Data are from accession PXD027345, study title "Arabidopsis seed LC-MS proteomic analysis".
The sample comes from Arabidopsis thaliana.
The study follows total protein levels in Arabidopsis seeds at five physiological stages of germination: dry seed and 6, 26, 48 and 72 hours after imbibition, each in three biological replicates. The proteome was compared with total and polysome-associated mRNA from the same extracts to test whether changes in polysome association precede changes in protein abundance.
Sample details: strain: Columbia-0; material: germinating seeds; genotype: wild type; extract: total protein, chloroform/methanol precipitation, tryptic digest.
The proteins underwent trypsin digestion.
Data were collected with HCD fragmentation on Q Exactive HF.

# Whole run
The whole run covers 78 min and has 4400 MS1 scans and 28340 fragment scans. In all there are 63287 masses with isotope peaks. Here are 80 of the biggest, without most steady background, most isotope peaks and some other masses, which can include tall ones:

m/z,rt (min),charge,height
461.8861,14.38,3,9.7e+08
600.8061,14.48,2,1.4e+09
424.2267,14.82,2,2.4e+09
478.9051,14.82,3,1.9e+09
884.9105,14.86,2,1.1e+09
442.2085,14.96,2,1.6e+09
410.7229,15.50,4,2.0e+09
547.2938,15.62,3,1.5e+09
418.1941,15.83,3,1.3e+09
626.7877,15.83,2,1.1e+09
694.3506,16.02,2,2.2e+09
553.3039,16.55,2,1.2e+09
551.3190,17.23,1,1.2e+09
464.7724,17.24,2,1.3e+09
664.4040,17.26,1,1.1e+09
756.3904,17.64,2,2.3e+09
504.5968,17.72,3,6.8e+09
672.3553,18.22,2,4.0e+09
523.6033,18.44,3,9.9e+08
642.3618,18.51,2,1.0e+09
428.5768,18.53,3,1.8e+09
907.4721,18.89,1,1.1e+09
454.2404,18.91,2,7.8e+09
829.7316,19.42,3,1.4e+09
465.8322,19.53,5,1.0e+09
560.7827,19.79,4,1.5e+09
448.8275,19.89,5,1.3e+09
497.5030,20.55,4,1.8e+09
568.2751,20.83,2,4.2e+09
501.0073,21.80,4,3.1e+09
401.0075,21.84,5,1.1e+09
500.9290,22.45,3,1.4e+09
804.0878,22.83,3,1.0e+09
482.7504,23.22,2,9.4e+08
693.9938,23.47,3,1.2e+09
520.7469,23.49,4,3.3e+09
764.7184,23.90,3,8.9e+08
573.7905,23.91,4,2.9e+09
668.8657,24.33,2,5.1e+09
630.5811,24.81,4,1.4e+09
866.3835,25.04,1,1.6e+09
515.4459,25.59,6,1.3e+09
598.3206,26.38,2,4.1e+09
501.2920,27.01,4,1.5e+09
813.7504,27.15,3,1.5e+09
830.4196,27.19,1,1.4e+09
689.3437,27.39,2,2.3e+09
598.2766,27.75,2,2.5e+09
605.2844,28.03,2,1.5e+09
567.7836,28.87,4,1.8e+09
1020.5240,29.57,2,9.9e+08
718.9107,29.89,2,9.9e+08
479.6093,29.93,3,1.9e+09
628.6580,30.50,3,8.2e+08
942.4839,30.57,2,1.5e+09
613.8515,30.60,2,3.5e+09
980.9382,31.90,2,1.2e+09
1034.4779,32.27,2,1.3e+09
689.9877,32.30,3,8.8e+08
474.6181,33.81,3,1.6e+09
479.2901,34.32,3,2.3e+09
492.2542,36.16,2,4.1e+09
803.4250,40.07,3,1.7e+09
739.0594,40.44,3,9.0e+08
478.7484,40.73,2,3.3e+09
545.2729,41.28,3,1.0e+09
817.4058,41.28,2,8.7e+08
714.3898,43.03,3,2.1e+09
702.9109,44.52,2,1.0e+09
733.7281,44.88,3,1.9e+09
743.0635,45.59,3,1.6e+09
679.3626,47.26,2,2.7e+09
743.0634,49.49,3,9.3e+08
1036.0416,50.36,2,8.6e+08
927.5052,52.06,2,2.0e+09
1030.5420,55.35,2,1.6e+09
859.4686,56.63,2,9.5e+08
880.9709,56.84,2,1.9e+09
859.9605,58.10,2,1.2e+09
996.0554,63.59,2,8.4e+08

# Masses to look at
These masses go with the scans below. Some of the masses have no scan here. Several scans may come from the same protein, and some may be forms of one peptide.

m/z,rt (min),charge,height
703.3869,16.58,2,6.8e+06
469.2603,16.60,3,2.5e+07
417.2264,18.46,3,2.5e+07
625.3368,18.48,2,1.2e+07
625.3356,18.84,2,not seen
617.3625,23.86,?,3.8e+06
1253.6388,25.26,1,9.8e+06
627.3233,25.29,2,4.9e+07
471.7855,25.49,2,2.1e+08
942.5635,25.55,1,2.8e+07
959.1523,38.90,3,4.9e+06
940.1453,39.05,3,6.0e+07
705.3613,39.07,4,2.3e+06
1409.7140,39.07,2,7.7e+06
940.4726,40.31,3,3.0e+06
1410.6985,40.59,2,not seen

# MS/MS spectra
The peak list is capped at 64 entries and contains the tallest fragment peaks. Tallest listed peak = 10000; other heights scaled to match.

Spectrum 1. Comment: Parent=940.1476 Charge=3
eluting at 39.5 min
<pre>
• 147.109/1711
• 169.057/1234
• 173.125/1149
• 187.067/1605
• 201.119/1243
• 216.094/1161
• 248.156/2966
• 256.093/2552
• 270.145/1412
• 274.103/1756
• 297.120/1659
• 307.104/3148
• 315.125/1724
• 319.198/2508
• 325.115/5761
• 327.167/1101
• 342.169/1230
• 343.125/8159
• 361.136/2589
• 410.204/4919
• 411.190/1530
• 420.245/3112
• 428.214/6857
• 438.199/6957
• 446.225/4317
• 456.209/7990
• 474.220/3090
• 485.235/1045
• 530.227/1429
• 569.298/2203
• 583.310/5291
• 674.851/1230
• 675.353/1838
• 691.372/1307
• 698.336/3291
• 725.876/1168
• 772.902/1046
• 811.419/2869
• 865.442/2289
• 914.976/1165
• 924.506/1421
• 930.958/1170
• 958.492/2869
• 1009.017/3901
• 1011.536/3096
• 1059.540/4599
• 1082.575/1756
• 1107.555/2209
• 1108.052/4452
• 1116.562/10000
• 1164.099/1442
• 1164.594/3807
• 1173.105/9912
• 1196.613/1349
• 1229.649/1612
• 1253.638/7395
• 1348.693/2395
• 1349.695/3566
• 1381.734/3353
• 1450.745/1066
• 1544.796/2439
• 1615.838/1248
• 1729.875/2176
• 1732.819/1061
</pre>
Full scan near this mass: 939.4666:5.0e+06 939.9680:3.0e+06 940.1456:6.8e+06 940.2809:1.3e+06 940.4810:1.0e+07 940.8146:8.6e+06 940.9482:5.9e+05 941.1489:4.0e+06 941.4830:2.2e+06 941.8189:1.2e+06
Candidates, best first:
  EGSSIINTTSVNAYKGNASLLDYTATK (prob. 99%)
From: NADPH-dependent aldehyde reductase 1, chloroplastic (ChlADR1, Q9FZ42)
Annotation: 319.198: y3 | 420.245: y4 | 583.310: y5 | 698.336: y6 | 811.419: y7 | 924.506: y8 | 1011.536: y9 | 1082.575: y10 | 1196.613: y11 | 1253.638: y12 | 1381.734: y13 | 691.372: y13^2+ | 1544.796: y14 | 772.902: y14^2+ | 1615.838: y15 | 1729.875: y16 | 865.442: y16^2+ | 914.976: y17^2+ | 958.492: y18^2+ | 1009.017: y19^2+ | 1059.540: y20^2+ | 1116.562: y21^2+ | 1173.105: y22^2+ | 1229.649: y23^2+ | 274.103: b3 | 361.136: b4 | 474.220: b5 | 1107.555: y21-18^2+ | 1108.052: y21-17^2+ | 1164.099: y22-18^2+ | 1164.594: y22-17^2+ | 256.093: b3-18 | 343.125: b4-18 | 456.209: b5-18 | 569.298: b6-18 | 446.225: a5

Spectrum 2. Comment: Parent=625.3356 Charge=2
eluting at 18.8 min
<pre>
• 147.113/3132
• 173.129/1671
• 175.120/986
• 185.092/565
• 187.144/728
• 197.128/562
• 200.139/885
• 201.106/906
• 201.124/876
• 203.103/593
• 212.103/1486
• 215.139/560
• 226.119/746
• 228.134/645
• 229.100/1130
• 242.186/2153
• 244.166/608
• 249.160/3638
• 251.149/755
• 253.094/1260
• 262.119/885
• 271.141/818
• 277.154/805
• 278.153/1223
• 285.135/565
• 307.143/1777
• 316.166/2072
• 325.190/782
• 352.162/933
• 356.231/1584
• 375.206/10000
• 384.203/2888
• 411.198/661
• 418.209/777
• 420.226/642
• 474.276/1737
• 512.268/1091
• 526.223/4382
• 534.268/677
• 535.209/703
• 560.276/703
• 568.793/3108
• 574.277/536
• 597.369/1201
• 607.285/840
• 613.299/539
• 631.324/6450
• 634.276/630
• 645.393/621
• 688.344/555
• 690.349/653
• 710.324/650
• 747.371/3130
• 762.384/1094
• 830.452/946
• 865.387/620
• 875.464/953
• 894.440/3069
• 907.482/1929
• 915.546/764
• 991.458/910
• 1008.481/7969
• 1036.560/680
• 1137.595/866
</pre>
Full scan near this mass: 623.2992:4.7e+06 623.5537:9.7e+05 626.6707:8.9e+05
Candidates, best first:
  IKNFGSEVPMK (prob. 99%)
From: NADPH-dependent aldehyde reductase 1, chloroplastic (ChlADR1, Q9FZ42)
Annotation: 147.113: y1 | 278.153: y2 | 375.206: y3 | 474.276: y4 | 690.349: y6 | 747.371: y7 | 894.440: y8 | 1008.481: y9 | 568.793: y10^2+ | 242.186: b2 | 356.231: b3 | 875.464: b8 | 991.458: y9-17 | 560.276: y10-17^2+ | 197.128: int(VP) | 201.106: int(PM-28) | 229.100: int(PM) | 262.119: int(NF)

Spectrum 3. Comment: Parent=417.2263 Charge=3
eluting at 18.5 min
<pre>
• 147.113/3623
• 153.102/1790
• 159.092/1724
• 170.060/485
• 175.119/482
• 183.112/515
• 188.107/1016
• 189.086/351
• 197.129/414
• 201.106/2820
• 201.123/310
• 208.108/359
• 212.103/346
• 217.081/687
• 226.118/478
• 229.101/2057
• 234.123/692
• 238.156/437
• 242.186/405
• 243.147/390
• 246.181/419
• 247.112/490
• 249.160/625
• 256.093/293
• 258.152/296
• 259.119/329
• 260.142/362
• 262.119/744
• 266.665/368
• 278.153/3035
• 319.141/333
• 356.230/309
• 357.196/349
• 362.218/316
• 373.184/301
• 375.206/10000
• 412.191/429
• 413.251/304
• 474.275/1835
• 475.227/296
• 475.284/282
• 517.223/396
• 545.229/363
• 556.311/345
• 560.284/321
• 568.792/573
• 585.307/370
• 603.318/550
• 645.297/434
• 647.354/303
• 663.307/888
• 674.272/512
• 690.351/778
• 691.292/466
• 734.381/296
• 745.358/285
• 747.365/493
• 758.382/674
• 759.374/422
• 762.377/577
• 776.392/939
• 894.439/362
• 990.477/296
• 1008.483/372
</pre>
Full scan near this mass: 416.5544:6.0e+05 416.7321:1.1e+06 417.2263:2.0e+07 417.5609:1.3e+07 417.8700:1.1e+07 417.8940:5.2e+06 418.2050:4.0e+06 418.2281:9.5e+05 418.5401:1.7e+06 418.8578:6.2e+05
Same neutral mass as scan 2, in a different charge state and at about the same time. The peaks in common include that scan's y2, y3, y4, y6, y7, y8, y9 and y10^2+.
Candidates, best first:
  IKNFGSEVPMK (prob. 99%)
From: NADPH-dependent aldehyde reductase 1, chloroplastic (ChlADR1, Q9FZ42)
Annotation: 147.113: y1 | 278.153: y2 | 375.206: y3 | 188.107: y3^2+ | 474.275: y4 | 603.318: y5 | 690.351: y6 | 747.365: y7 | 894.439: y8 | 1008.483: y9 | 568.792: y10^2+ | 242.186: b2 | 356.230: b3 | 647.354: b6 | 776.392: b7 | 260.142: y2-18 | 357.196: y3-18 | 585.307: y5-18 | 990.477: y9-18 | 560.284: y10-17^2+ | 243.147: b4-18^2+ | 758.382: b7-18 | 759.374: b7-17 | 189.086: int(SE-28) | 197.129: int(VP) | 201.106: int(PM-28) | 217.081: int(SE) | 229.101: int(PM) | 234.123: int(NF-28) | 262.119: int(NF) | 319.141: int(NFG)

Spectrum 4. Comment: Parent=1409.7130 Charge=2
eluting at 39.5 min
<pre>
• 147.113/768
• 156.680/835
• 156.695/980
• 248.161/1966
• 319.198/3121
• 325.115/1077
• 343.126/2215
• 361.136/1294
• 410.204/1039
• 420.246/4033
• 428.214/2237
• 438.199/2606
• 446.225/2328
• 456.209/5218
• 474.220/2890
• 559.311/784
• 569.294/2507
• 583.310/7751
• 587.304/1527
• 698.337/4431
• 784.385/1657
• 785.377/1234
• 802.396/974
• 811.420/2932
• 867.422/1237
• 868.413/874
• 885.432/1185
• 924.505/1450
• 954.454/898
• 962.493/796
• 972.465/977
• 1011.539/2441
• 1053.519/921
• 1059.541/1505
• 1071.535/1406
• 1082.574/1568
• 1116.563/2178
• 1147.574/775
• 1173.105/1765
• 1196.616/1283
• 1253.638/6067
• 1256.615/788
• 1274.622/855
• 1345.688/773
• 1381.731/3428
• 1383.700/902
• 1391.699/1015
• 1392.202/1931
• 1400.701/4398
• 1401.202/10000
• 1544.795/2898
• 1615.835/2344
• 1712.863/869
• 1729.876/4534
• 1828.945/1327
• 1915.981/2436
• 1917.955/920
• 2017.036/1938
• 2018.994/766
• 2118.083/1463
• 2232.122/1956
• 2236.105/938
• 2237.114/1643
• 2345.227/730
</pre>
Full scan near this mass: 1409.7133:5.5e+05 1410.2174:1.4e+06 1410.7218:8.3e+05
Same neutral mass as scan 1, at another charge and at about the same time. The peaks in common include that scan's y12, y13, y14, y15, y16, y20^2+, y21^2+ and y22^2+.
Candidates, best first:
  EGSSIINTTSVNAYKGNASLLDYTATK (prob. 99%)
From: NADPH-dependent aldehyde reductase 1, chloroplastic (ChlADR1, Q9FZ42)
Annotation: 147.113: y1 | 248.161: y2 | 319.198: y3 | 420.246: y4 | 583.310: y5 | 698.337: y6 | 811.420: y7 | 924.505: y8 | 1011.539: y9 | 1082.574: y10 | 1196.616: y11 | 1253.638: y12 | 1381.731: y13 | 1544.795: y14 | 1615.835: y15 | 1729.876: y16 | 1828.945: y17 | 1915.981: y18 | 2017.036: y19 | 2118.083: y20 | 1059.541: y20^2+ | 2232.122: y21 | 1116.563: y21^2+ | 1173.105: y22^2+ | 361.136: b4 | 474.220: b5 | 587.304: b6 | 802.396: b8 | 1274.622: b13 | 2236.105: b22 | 1712.863: y16-17 | 343.126: b4-18 | 456.209: b5-18 | 569.294: b6-18 | 784.385: b8-18 | 885.432: b9-18 | 972.465: b10-18 | 1071.535: b11-18 | 1256.615: b13-18 | 446.225: a5 | 559.311: a6 | 1400.701: precursor-18^2+ | 1401.202: precursor-17^2+ | 2237.114: b22 iso1

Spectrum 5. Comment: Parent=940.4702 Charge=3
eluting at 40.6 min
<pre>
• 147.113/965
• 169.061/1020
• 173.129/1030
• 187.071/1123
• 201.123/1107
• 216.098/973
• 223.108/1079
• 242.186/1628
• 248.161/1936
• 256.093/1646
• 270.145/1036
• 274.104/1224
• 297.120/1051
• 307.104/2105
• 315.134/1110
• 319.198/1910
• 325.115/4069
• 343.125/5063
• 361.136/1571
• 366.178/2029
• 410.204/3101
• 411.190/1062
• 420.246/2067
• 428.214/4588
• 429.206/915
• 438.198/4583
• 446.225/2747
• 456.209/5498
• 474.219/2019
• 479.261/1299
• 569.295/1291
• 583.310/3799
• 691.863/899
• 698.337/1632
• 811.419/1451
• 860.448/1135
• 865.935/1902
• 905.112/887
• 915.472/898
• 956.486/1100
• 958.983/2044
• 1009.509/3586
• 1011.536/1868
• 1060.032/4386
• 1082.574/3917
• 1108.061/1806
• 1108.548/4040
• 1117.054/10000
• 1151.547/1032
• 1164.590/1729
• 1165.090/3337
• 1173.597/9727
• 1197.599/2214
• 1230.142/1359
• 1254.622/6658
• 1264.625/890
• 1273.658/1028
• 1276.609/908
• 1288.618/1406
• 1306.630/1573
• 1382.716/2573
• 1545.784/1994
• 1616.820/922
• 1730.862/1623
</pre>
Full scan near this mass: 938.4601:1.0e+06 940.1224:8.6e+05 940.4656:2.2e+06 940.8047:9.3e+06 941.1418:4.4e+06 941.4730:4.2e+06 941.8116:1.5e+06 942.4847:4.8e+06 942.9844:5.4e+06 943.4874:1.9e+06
Compared with scan 1, this peptide measures about 0.97 Da heavier. Recurring here: that scan's b5, y3, y4, y5, y6, y7, y9 and y10. Moved by the same mass, divided by the ion's charge: scan 1's y11 to 1197.599, y12 to 1254.622, y13 to 1382.716, y13^2+ to 691.863, y14 to 1545.784.
Candidates, best first:
  EGSSIINTTSVNAYKGN[+0.9840]ASLLDYTATK (prob. 99%)
From: NADPH-dependent aldehyde reductase 1, chloroplastic (ChlADR1, Q9FZ42)
Annotation: 147.113: y1 | 248.161: y2 | 319.198: y3 | 420.246: y4 | 583.310: y5 | 698.337: y6 | 811.419: y7 | 1011.536: y9 | 1082.574: y10 | 1197.599: y11 | 1254.622: y12 | 1382.716: y13 | 691.863: y13^2+ | 1545.784: y14 | 1616.820: y15 | 1730.862: y16 | 865.935: y16^2+ | 915.472: y17^2+ | 958.983: y18^2+ | 1009.509: y19^2+ | 1060.032: y20^2+ | 1117.054: y21^2+ | 1173.597: y22^2+ | 1230.142: y23^2+ | 1273.658: y24^2+ | 187.071: b2 | 274.104: b3 | 361.136: b4 | 474.219: b5 | 1108.548: y21-17^2+ | 1164.590: y22-18^2+ | 1165.090: y22-17^2+ | 169.061: b2-18 | 256.093: b3-18 | 343.125: b4-18 | 456.209: b5-18 | 569.295: b6-18 | 446.225: a5 | 173.129: int(SI-28) | 201.123: int(SI) | 216.098: int(NT)

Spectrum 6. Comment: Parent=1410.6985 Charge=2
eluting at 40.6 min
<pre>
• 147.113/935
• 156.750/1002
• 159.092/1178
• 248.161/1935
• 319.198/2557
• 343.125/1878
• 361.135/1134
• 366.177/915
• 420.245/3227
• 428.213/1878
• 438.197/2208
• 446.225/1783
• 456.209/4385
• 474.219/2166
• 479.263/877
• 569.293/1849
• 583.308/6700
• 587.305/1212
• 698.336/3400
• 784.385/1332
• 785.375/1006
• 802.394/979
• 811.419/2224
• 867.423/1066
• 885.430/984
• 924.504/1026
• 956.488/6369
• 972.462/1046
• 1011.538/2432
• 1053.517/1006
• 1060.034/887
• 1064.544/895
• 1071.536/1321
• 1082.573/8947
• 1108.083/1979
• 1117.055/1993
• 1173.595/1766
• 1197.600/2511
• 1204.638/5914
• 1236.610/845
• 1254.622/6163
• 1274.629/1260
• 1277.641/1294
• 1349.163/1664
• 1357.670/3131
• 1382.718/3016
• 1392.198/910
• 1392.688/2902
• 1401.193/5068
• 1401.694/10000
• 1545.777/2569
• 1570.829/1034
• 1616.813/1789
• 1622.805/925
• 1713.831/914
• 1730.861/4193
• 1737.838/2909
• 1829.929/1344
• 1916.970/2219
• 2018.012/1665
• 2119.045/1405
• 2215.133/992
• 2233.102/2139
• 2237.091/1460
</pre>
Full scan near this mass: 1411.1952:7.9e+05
Candidates, best first:
  EGSSIINTTSVNAYKGN[+0.9840]ASLLDYTATK with an M+1 precursor (prob. 90%)
From: NADPH-dependent aldehyde reductase 1, chloroplastic (ChlADR1, Q9FZ42)
Annotation: 147.113: y1 | 248.161: y2 | 319.198: y3 | 420.245: y4 | 583.308: y5 | 698.336: y6 | 811.419: y7 | 924.504: y8 | 1011.538: y9 | 1082.573: y10 | 1197.600: y11 | 1254.622: y12 | 1382.718: y13 | 1545.777: y14 | 1616.813: y15 | 1730.861: y16 | 1829.929: y17 | 1916.970: y18 | 2018.012: y19 | 2119.045: y20 | 1060.034: y20^2+ | 2233.102: y21 | 1117.055: y21^2+ | 1173.595: y22^2+ | 361.135: b4 | 474.219: b5 | 587.305: b6 | 802.394: b8 | 1274.629: b13 | 1622.805: b16 | 1737.838: b17 | 2237.091: b22 | 1236.610: y12-18 | 1713.831: y16-17 | 343.125: b4-18 | 456.209: b5-18 | 569.293: b6-18 | 784.385: b8-18 | 785.375: b8-17 | 885.430: b9-18 | 972.462: b10-18 | 1071.536: b11-18 | 446.225: a5 | 1401.193: precursor-18^2+ | 1401.694: precursor-17^2+

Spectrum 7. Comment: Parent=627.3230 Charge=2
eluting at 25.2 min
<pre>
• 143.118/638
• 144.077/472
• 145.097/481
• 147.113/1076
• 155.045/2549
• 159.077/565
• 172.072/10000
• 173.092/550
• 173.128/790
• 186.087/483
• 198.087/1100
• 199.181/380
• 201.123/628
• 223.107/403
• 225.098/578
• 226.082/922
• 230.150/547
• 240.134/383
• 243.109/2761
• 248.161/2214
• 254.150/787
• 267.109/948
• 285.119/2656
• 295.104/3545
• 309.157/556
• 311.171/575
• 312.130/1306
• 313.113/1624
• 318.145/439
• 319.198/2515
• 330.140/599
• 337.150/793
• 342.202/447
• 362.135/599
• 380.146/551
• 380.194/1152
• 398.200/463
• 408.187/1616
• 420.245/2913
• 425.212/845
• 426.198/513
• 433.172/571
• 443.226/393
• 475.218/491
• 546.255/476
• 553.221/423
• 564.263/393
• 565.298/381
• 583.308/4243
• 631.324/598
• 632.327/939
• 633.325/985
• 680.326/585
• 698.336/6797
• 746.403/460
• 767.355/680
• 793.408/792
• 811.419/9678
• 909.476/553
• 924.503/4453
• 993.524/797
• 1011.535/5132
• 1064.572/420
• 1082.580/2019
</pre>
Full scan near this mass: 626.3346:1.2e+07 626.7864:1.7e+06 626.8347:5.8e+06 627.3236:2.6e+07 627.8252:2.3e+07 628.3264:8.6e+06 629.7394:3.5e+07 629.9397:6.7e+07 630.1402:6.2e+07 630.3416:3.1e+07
Relative to scan 4, this peptide measures about 1564.78 Da lighter. The peaks in common include scan 4's y3, y4, y5, y6, y7, y8, y9 and y10.
Candidates, best first:
  GNASLLDYTATK (prob. 99%)
From: NADPH-dependent aldehyde reductase 1, chloroplastic (ChlADR1, Q9FZ42)
Annotation: 147.113: y1 | 248.161: y2 | 319.198: y3 | 420.245: y4 | 583.308: y5 | 698.336: y6 | 811.419: y7 | 924.503: y8 | 1011.535: y9 | 1082.580: y10 | 172.072: b2 | 243.109: b3 | 330.140: b4 | 443.226: b5 | 230.150: y2-18 | 565.298: y5-18 | 680.326: y6-18 | 793.408: y7-18 | 993.524: y9-18 | 1064.572: y10-18 | 155.045: b2-17 | 225.098: b3-18 | 226.082: b3-17 | 312.130: b4-18 | 313.113: b4-17 | 425.212: b5-18 | 426.198: b5-17 | 144.077: a2 | 145.097: int(TA-28) | 159.077: int(AS) | 173.092: int(TA) | 173.128: int(SL-28) | 186.087: int(NA) | 201.123: int(SL) | 342.202: int(LLD) | 362.135: int(DYT-18) | 380.146: int(DYT)

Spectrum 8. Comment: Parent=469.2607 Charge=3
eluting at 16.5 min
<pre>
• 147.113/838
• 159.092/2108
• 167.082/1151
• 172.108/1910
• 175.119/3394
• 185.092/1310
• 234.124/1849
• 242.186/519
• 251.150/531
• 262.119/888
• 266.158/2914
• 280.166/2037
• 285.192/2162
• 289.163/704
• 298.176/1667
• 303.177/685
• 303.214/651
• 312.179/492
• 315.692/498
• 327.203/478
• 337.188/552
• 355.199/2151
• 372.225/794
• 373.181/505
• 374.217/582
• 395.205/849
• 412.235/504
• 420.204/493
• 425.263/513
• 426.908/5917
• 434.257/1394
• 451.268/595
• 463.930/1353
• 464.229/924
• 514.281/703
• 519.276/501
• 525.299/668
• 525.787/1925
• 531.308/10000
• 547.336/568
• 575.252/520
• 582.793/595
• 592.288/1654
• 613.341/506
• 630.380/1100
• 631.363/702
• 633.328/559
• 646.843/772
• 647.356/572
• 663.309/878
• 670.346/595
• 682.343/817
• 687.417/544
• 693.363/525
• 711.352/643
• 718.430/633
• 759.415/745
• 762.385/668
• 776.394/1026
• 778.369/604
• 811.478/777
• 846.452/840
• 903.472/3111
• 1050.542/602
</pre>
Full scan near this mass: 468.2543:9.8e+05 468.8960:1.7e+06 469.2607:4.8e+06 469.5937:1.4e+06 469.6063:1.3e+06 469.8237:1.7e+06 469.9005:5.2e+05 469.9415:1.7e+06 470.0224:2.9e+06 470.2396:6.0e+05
Compared with scan 3, the neutral mass is about 156.10 Da heavier. The peaks in common include scan 3's b2, b6 and b7. Moved by the same mass, divided by the ion's charge: that scan's y1 to 303.214 (y2 here), y2 to 434.257 (y3 here), y3 to 531.308 (y4 here), y3^2+ to 266.158 (y4^2+ here), y4 to 630.380 (y5 here).
Candidates, best first:
  IKNFGSEVPMKR (prob. 99%)
From: NADPH-dependent aldehyde reductase 1, chloroplastic (ChlADR1, Q9FZ42)
Annotation: 175.119: y1 | 303.214: y2 | 434.257: y3 | 531.308: y4 | 266.158: y4^2+ | 630.380: y5 | 315.692: y5^2+ | 759.415: y6 | 846.452: y7 | 903.472: y8 | 1050.542: y9 | 582.793: y10^2+ | 646.843: y11^2+ | 242.186: b2 | 647.356: b6 | 776.394: b7 | 514.281: y4-17

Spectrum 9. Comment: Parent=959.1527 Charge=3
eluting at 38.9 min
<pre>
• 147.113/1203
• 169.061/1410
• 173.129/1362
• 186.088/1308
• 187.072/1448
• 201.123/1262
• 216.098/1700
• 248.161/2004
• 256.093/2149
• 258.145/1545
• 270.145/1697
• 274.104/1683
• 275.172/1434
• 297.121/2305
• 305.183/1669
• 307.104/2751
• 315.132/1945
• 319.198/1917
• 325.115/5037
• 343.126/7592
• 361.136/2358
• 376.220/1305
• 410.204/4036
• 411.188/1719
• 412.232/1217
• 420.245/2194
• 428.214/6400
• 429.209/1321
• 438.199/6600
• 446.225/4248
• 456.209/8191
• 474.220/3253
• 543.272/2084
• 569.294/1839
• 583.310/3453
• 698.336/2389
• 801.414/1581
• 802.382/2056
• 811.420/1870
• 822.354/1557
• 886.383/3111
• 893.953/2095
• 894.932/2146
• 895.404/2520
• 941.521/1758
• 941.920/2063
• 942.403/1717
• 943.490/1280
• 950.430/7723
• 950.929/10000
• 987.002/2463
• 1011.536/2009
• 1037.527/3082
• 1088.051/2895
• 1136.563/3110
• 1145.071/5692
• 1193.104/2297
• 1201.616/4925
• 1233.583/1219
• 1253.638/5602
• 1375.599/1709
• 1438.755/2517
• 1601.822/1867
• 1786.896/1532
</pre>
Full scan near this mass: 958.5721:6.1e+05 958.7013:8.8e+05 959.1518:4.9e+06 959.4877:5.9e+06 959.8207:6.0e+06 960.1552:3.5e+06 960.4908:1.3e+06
Against scan 1, the neutral mass is about 57.02 Da heavier. The peaks in common include scan 1's b5, y3, y4, y5, y6, y7, y9 and y12. Moved by the same mass, divided by the ion's charge: that scan's y13 to 1438.755, y14 to 1601.822, y14^2+ to 801.414, y16 to 1786.896, y16^2+ to 893.953.
Candidates, best first:
  EGSSIINTTSVNAYK[+57.0215]GNASLLDYTATK (prob. 75%)
From: NADPH-dependent aldehyde reductase 1, chloroplastic (ChlADR1, Q9FZ42), if the peptide is right
Annotation: 147.113: y1 | 248.161: y2 | 319.198: y3 | 420.245: y4 | 583.310: y5 | 698.336: y6 | 811.420: y7 | 1011.536: y9 | 1253.638: y12 | 1438.755: y13 | 1601.822: y14 | 801.414: y14^2+ | 1786.896: y16 | 893.953: y16^2+ | 943.490: y17^2+ | 987.002: y18^2+ | 1037.527: y19^2+ | 1088.051: y20^2+ | 1145.071: y21^2+ | 1201.616: y22^2+ | 187.072: b2 | 274.104: b3 | 361.136: b4 | 474.220: b5 | 1136.563: y21-17^2+ | 1193.104: y22-17^2+ | 169.061: b2-18 | 256.093: b3-18 | 343.126: b4-18 | 456.209: b5-18 | 569.294: b6-18 | 446.225: a5 | 173.129: int(SI-28) | 186.088: int(NA) | 201.123: int(SI) | 216.098: int(NT)

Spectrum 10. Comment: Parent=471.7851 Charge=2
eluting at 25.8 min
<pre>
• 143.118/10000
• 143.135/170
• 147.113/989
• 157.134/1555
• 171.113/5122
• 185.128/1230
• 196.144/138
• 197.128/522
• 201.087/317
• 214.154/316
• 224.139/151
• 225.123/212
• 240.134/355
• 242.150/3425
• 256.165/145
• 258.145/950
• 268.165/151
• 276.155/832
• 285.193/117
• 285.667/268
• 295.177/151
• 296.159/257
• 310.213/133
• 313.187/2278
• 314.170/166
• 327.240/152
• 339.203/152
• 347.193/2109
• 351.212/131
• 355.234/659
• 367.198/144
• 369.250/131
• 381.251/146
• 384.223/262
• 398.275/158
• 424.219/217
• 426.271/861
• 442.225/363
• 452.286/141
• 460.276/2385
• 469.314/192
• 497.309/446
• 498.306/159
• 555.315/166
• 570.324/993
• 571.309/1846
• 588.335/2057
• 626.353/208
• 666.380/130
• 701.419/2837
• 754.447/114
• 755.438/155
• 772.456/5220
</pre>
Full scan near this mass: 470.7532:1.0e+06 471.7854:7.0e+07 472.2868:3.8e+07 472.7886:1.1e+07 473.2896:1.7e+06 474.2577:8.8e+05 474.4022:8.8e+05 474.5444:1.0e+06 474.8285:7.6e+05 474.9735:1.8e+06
Candidates, best first:
  GLALQLAEK (prob. 99%)
From: NADPH-dependent aldehyde reductase 1, chloroplastic (ChlADR1, Q9FZ42)
Annotation: 147.113: y1 | 276.155: y2 | 347.193: y3 | 460.276: y4 | 588.335: y5 | 701.419: y6 | 351.212: y6^2+ | 772.456: y7 | 171.113: b2 | 242.150: b3 | 355.234: b4 | 258.145: y2-18 | 570.324: y5-18 | 571.309: y5-17 | 285.667: y5-18^2+ | 754.447: y7-18 | 224.139: b3-18 | 143.118: a2 | 214.154: a3 | 327.240: a4 | 157.134: int(LA-28) | 185.128: int(LA) | 201.087: int(AE) | 296.159: int(LAE-18) | 313.187: int(ALQ) | 314.170: int(LAE) | 426.271: int(LALQ)

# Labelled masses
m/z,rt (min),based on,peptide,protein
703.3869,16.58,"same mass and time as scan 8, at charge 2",IKNFGSEVPMKR,ChlADR1
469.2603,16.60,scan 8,IKNFGSEVPMKR,ChlADR1
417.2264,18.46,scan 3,IKNFGSEVPMK,ChlADR1
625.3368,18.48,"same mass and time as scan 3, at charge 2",IKNFGSEVPMK,ChlADR1
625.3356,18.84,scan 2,IKNFGSEVPMK,ChlADR1
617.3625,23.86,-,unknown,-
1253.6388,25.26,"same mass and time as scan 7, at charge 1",GNASLLDYTATK,ChlADR1
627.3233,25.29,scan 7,GNASLLDYTATK,ChlADR1
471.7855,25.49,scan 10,GLALQLAEK,ChlADR1
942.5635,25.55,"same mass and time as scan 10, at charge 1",GLALQLAEK,ChlADR1
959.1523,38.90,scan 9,EGSSIINTTSVNAYK[+57.0215]GNASLLDYTATK (uncertain),"ChlADR1, if the peptide is right"
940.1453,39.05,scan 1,EGSSIINTTSVNAYKGNASLLDYTATK,ChlADR1
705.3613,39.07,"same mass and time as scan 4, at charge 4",EGSSIINTTSVNAYKGNASLLDYTATK,ChlADR1
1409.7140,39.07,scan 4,EGSSIINTTSVNAYKGNASLLDYTATK,ChlADR1
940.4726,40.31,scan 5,EGSSIINTTSVNAYKGN[+0.9840]ASLLDYTATK,ChlADR1
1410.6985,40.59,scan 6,EGSSIINTTSVNAYKGN[+0.9840]ASLLDYTATK with an M+1 precursor,ChlADR1

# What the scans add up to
- Scans 1, 2, 3, 4, 5, 6, 7, 8 and 10: 5 peptides of NADPH-dependent aldehyde reductase 1, chloroplastic (ChlADR1, Q9FZ42). These scans cover residues 170-196, 205-213 and 239-250 of its 288 residues. Scan 9 may belong here too.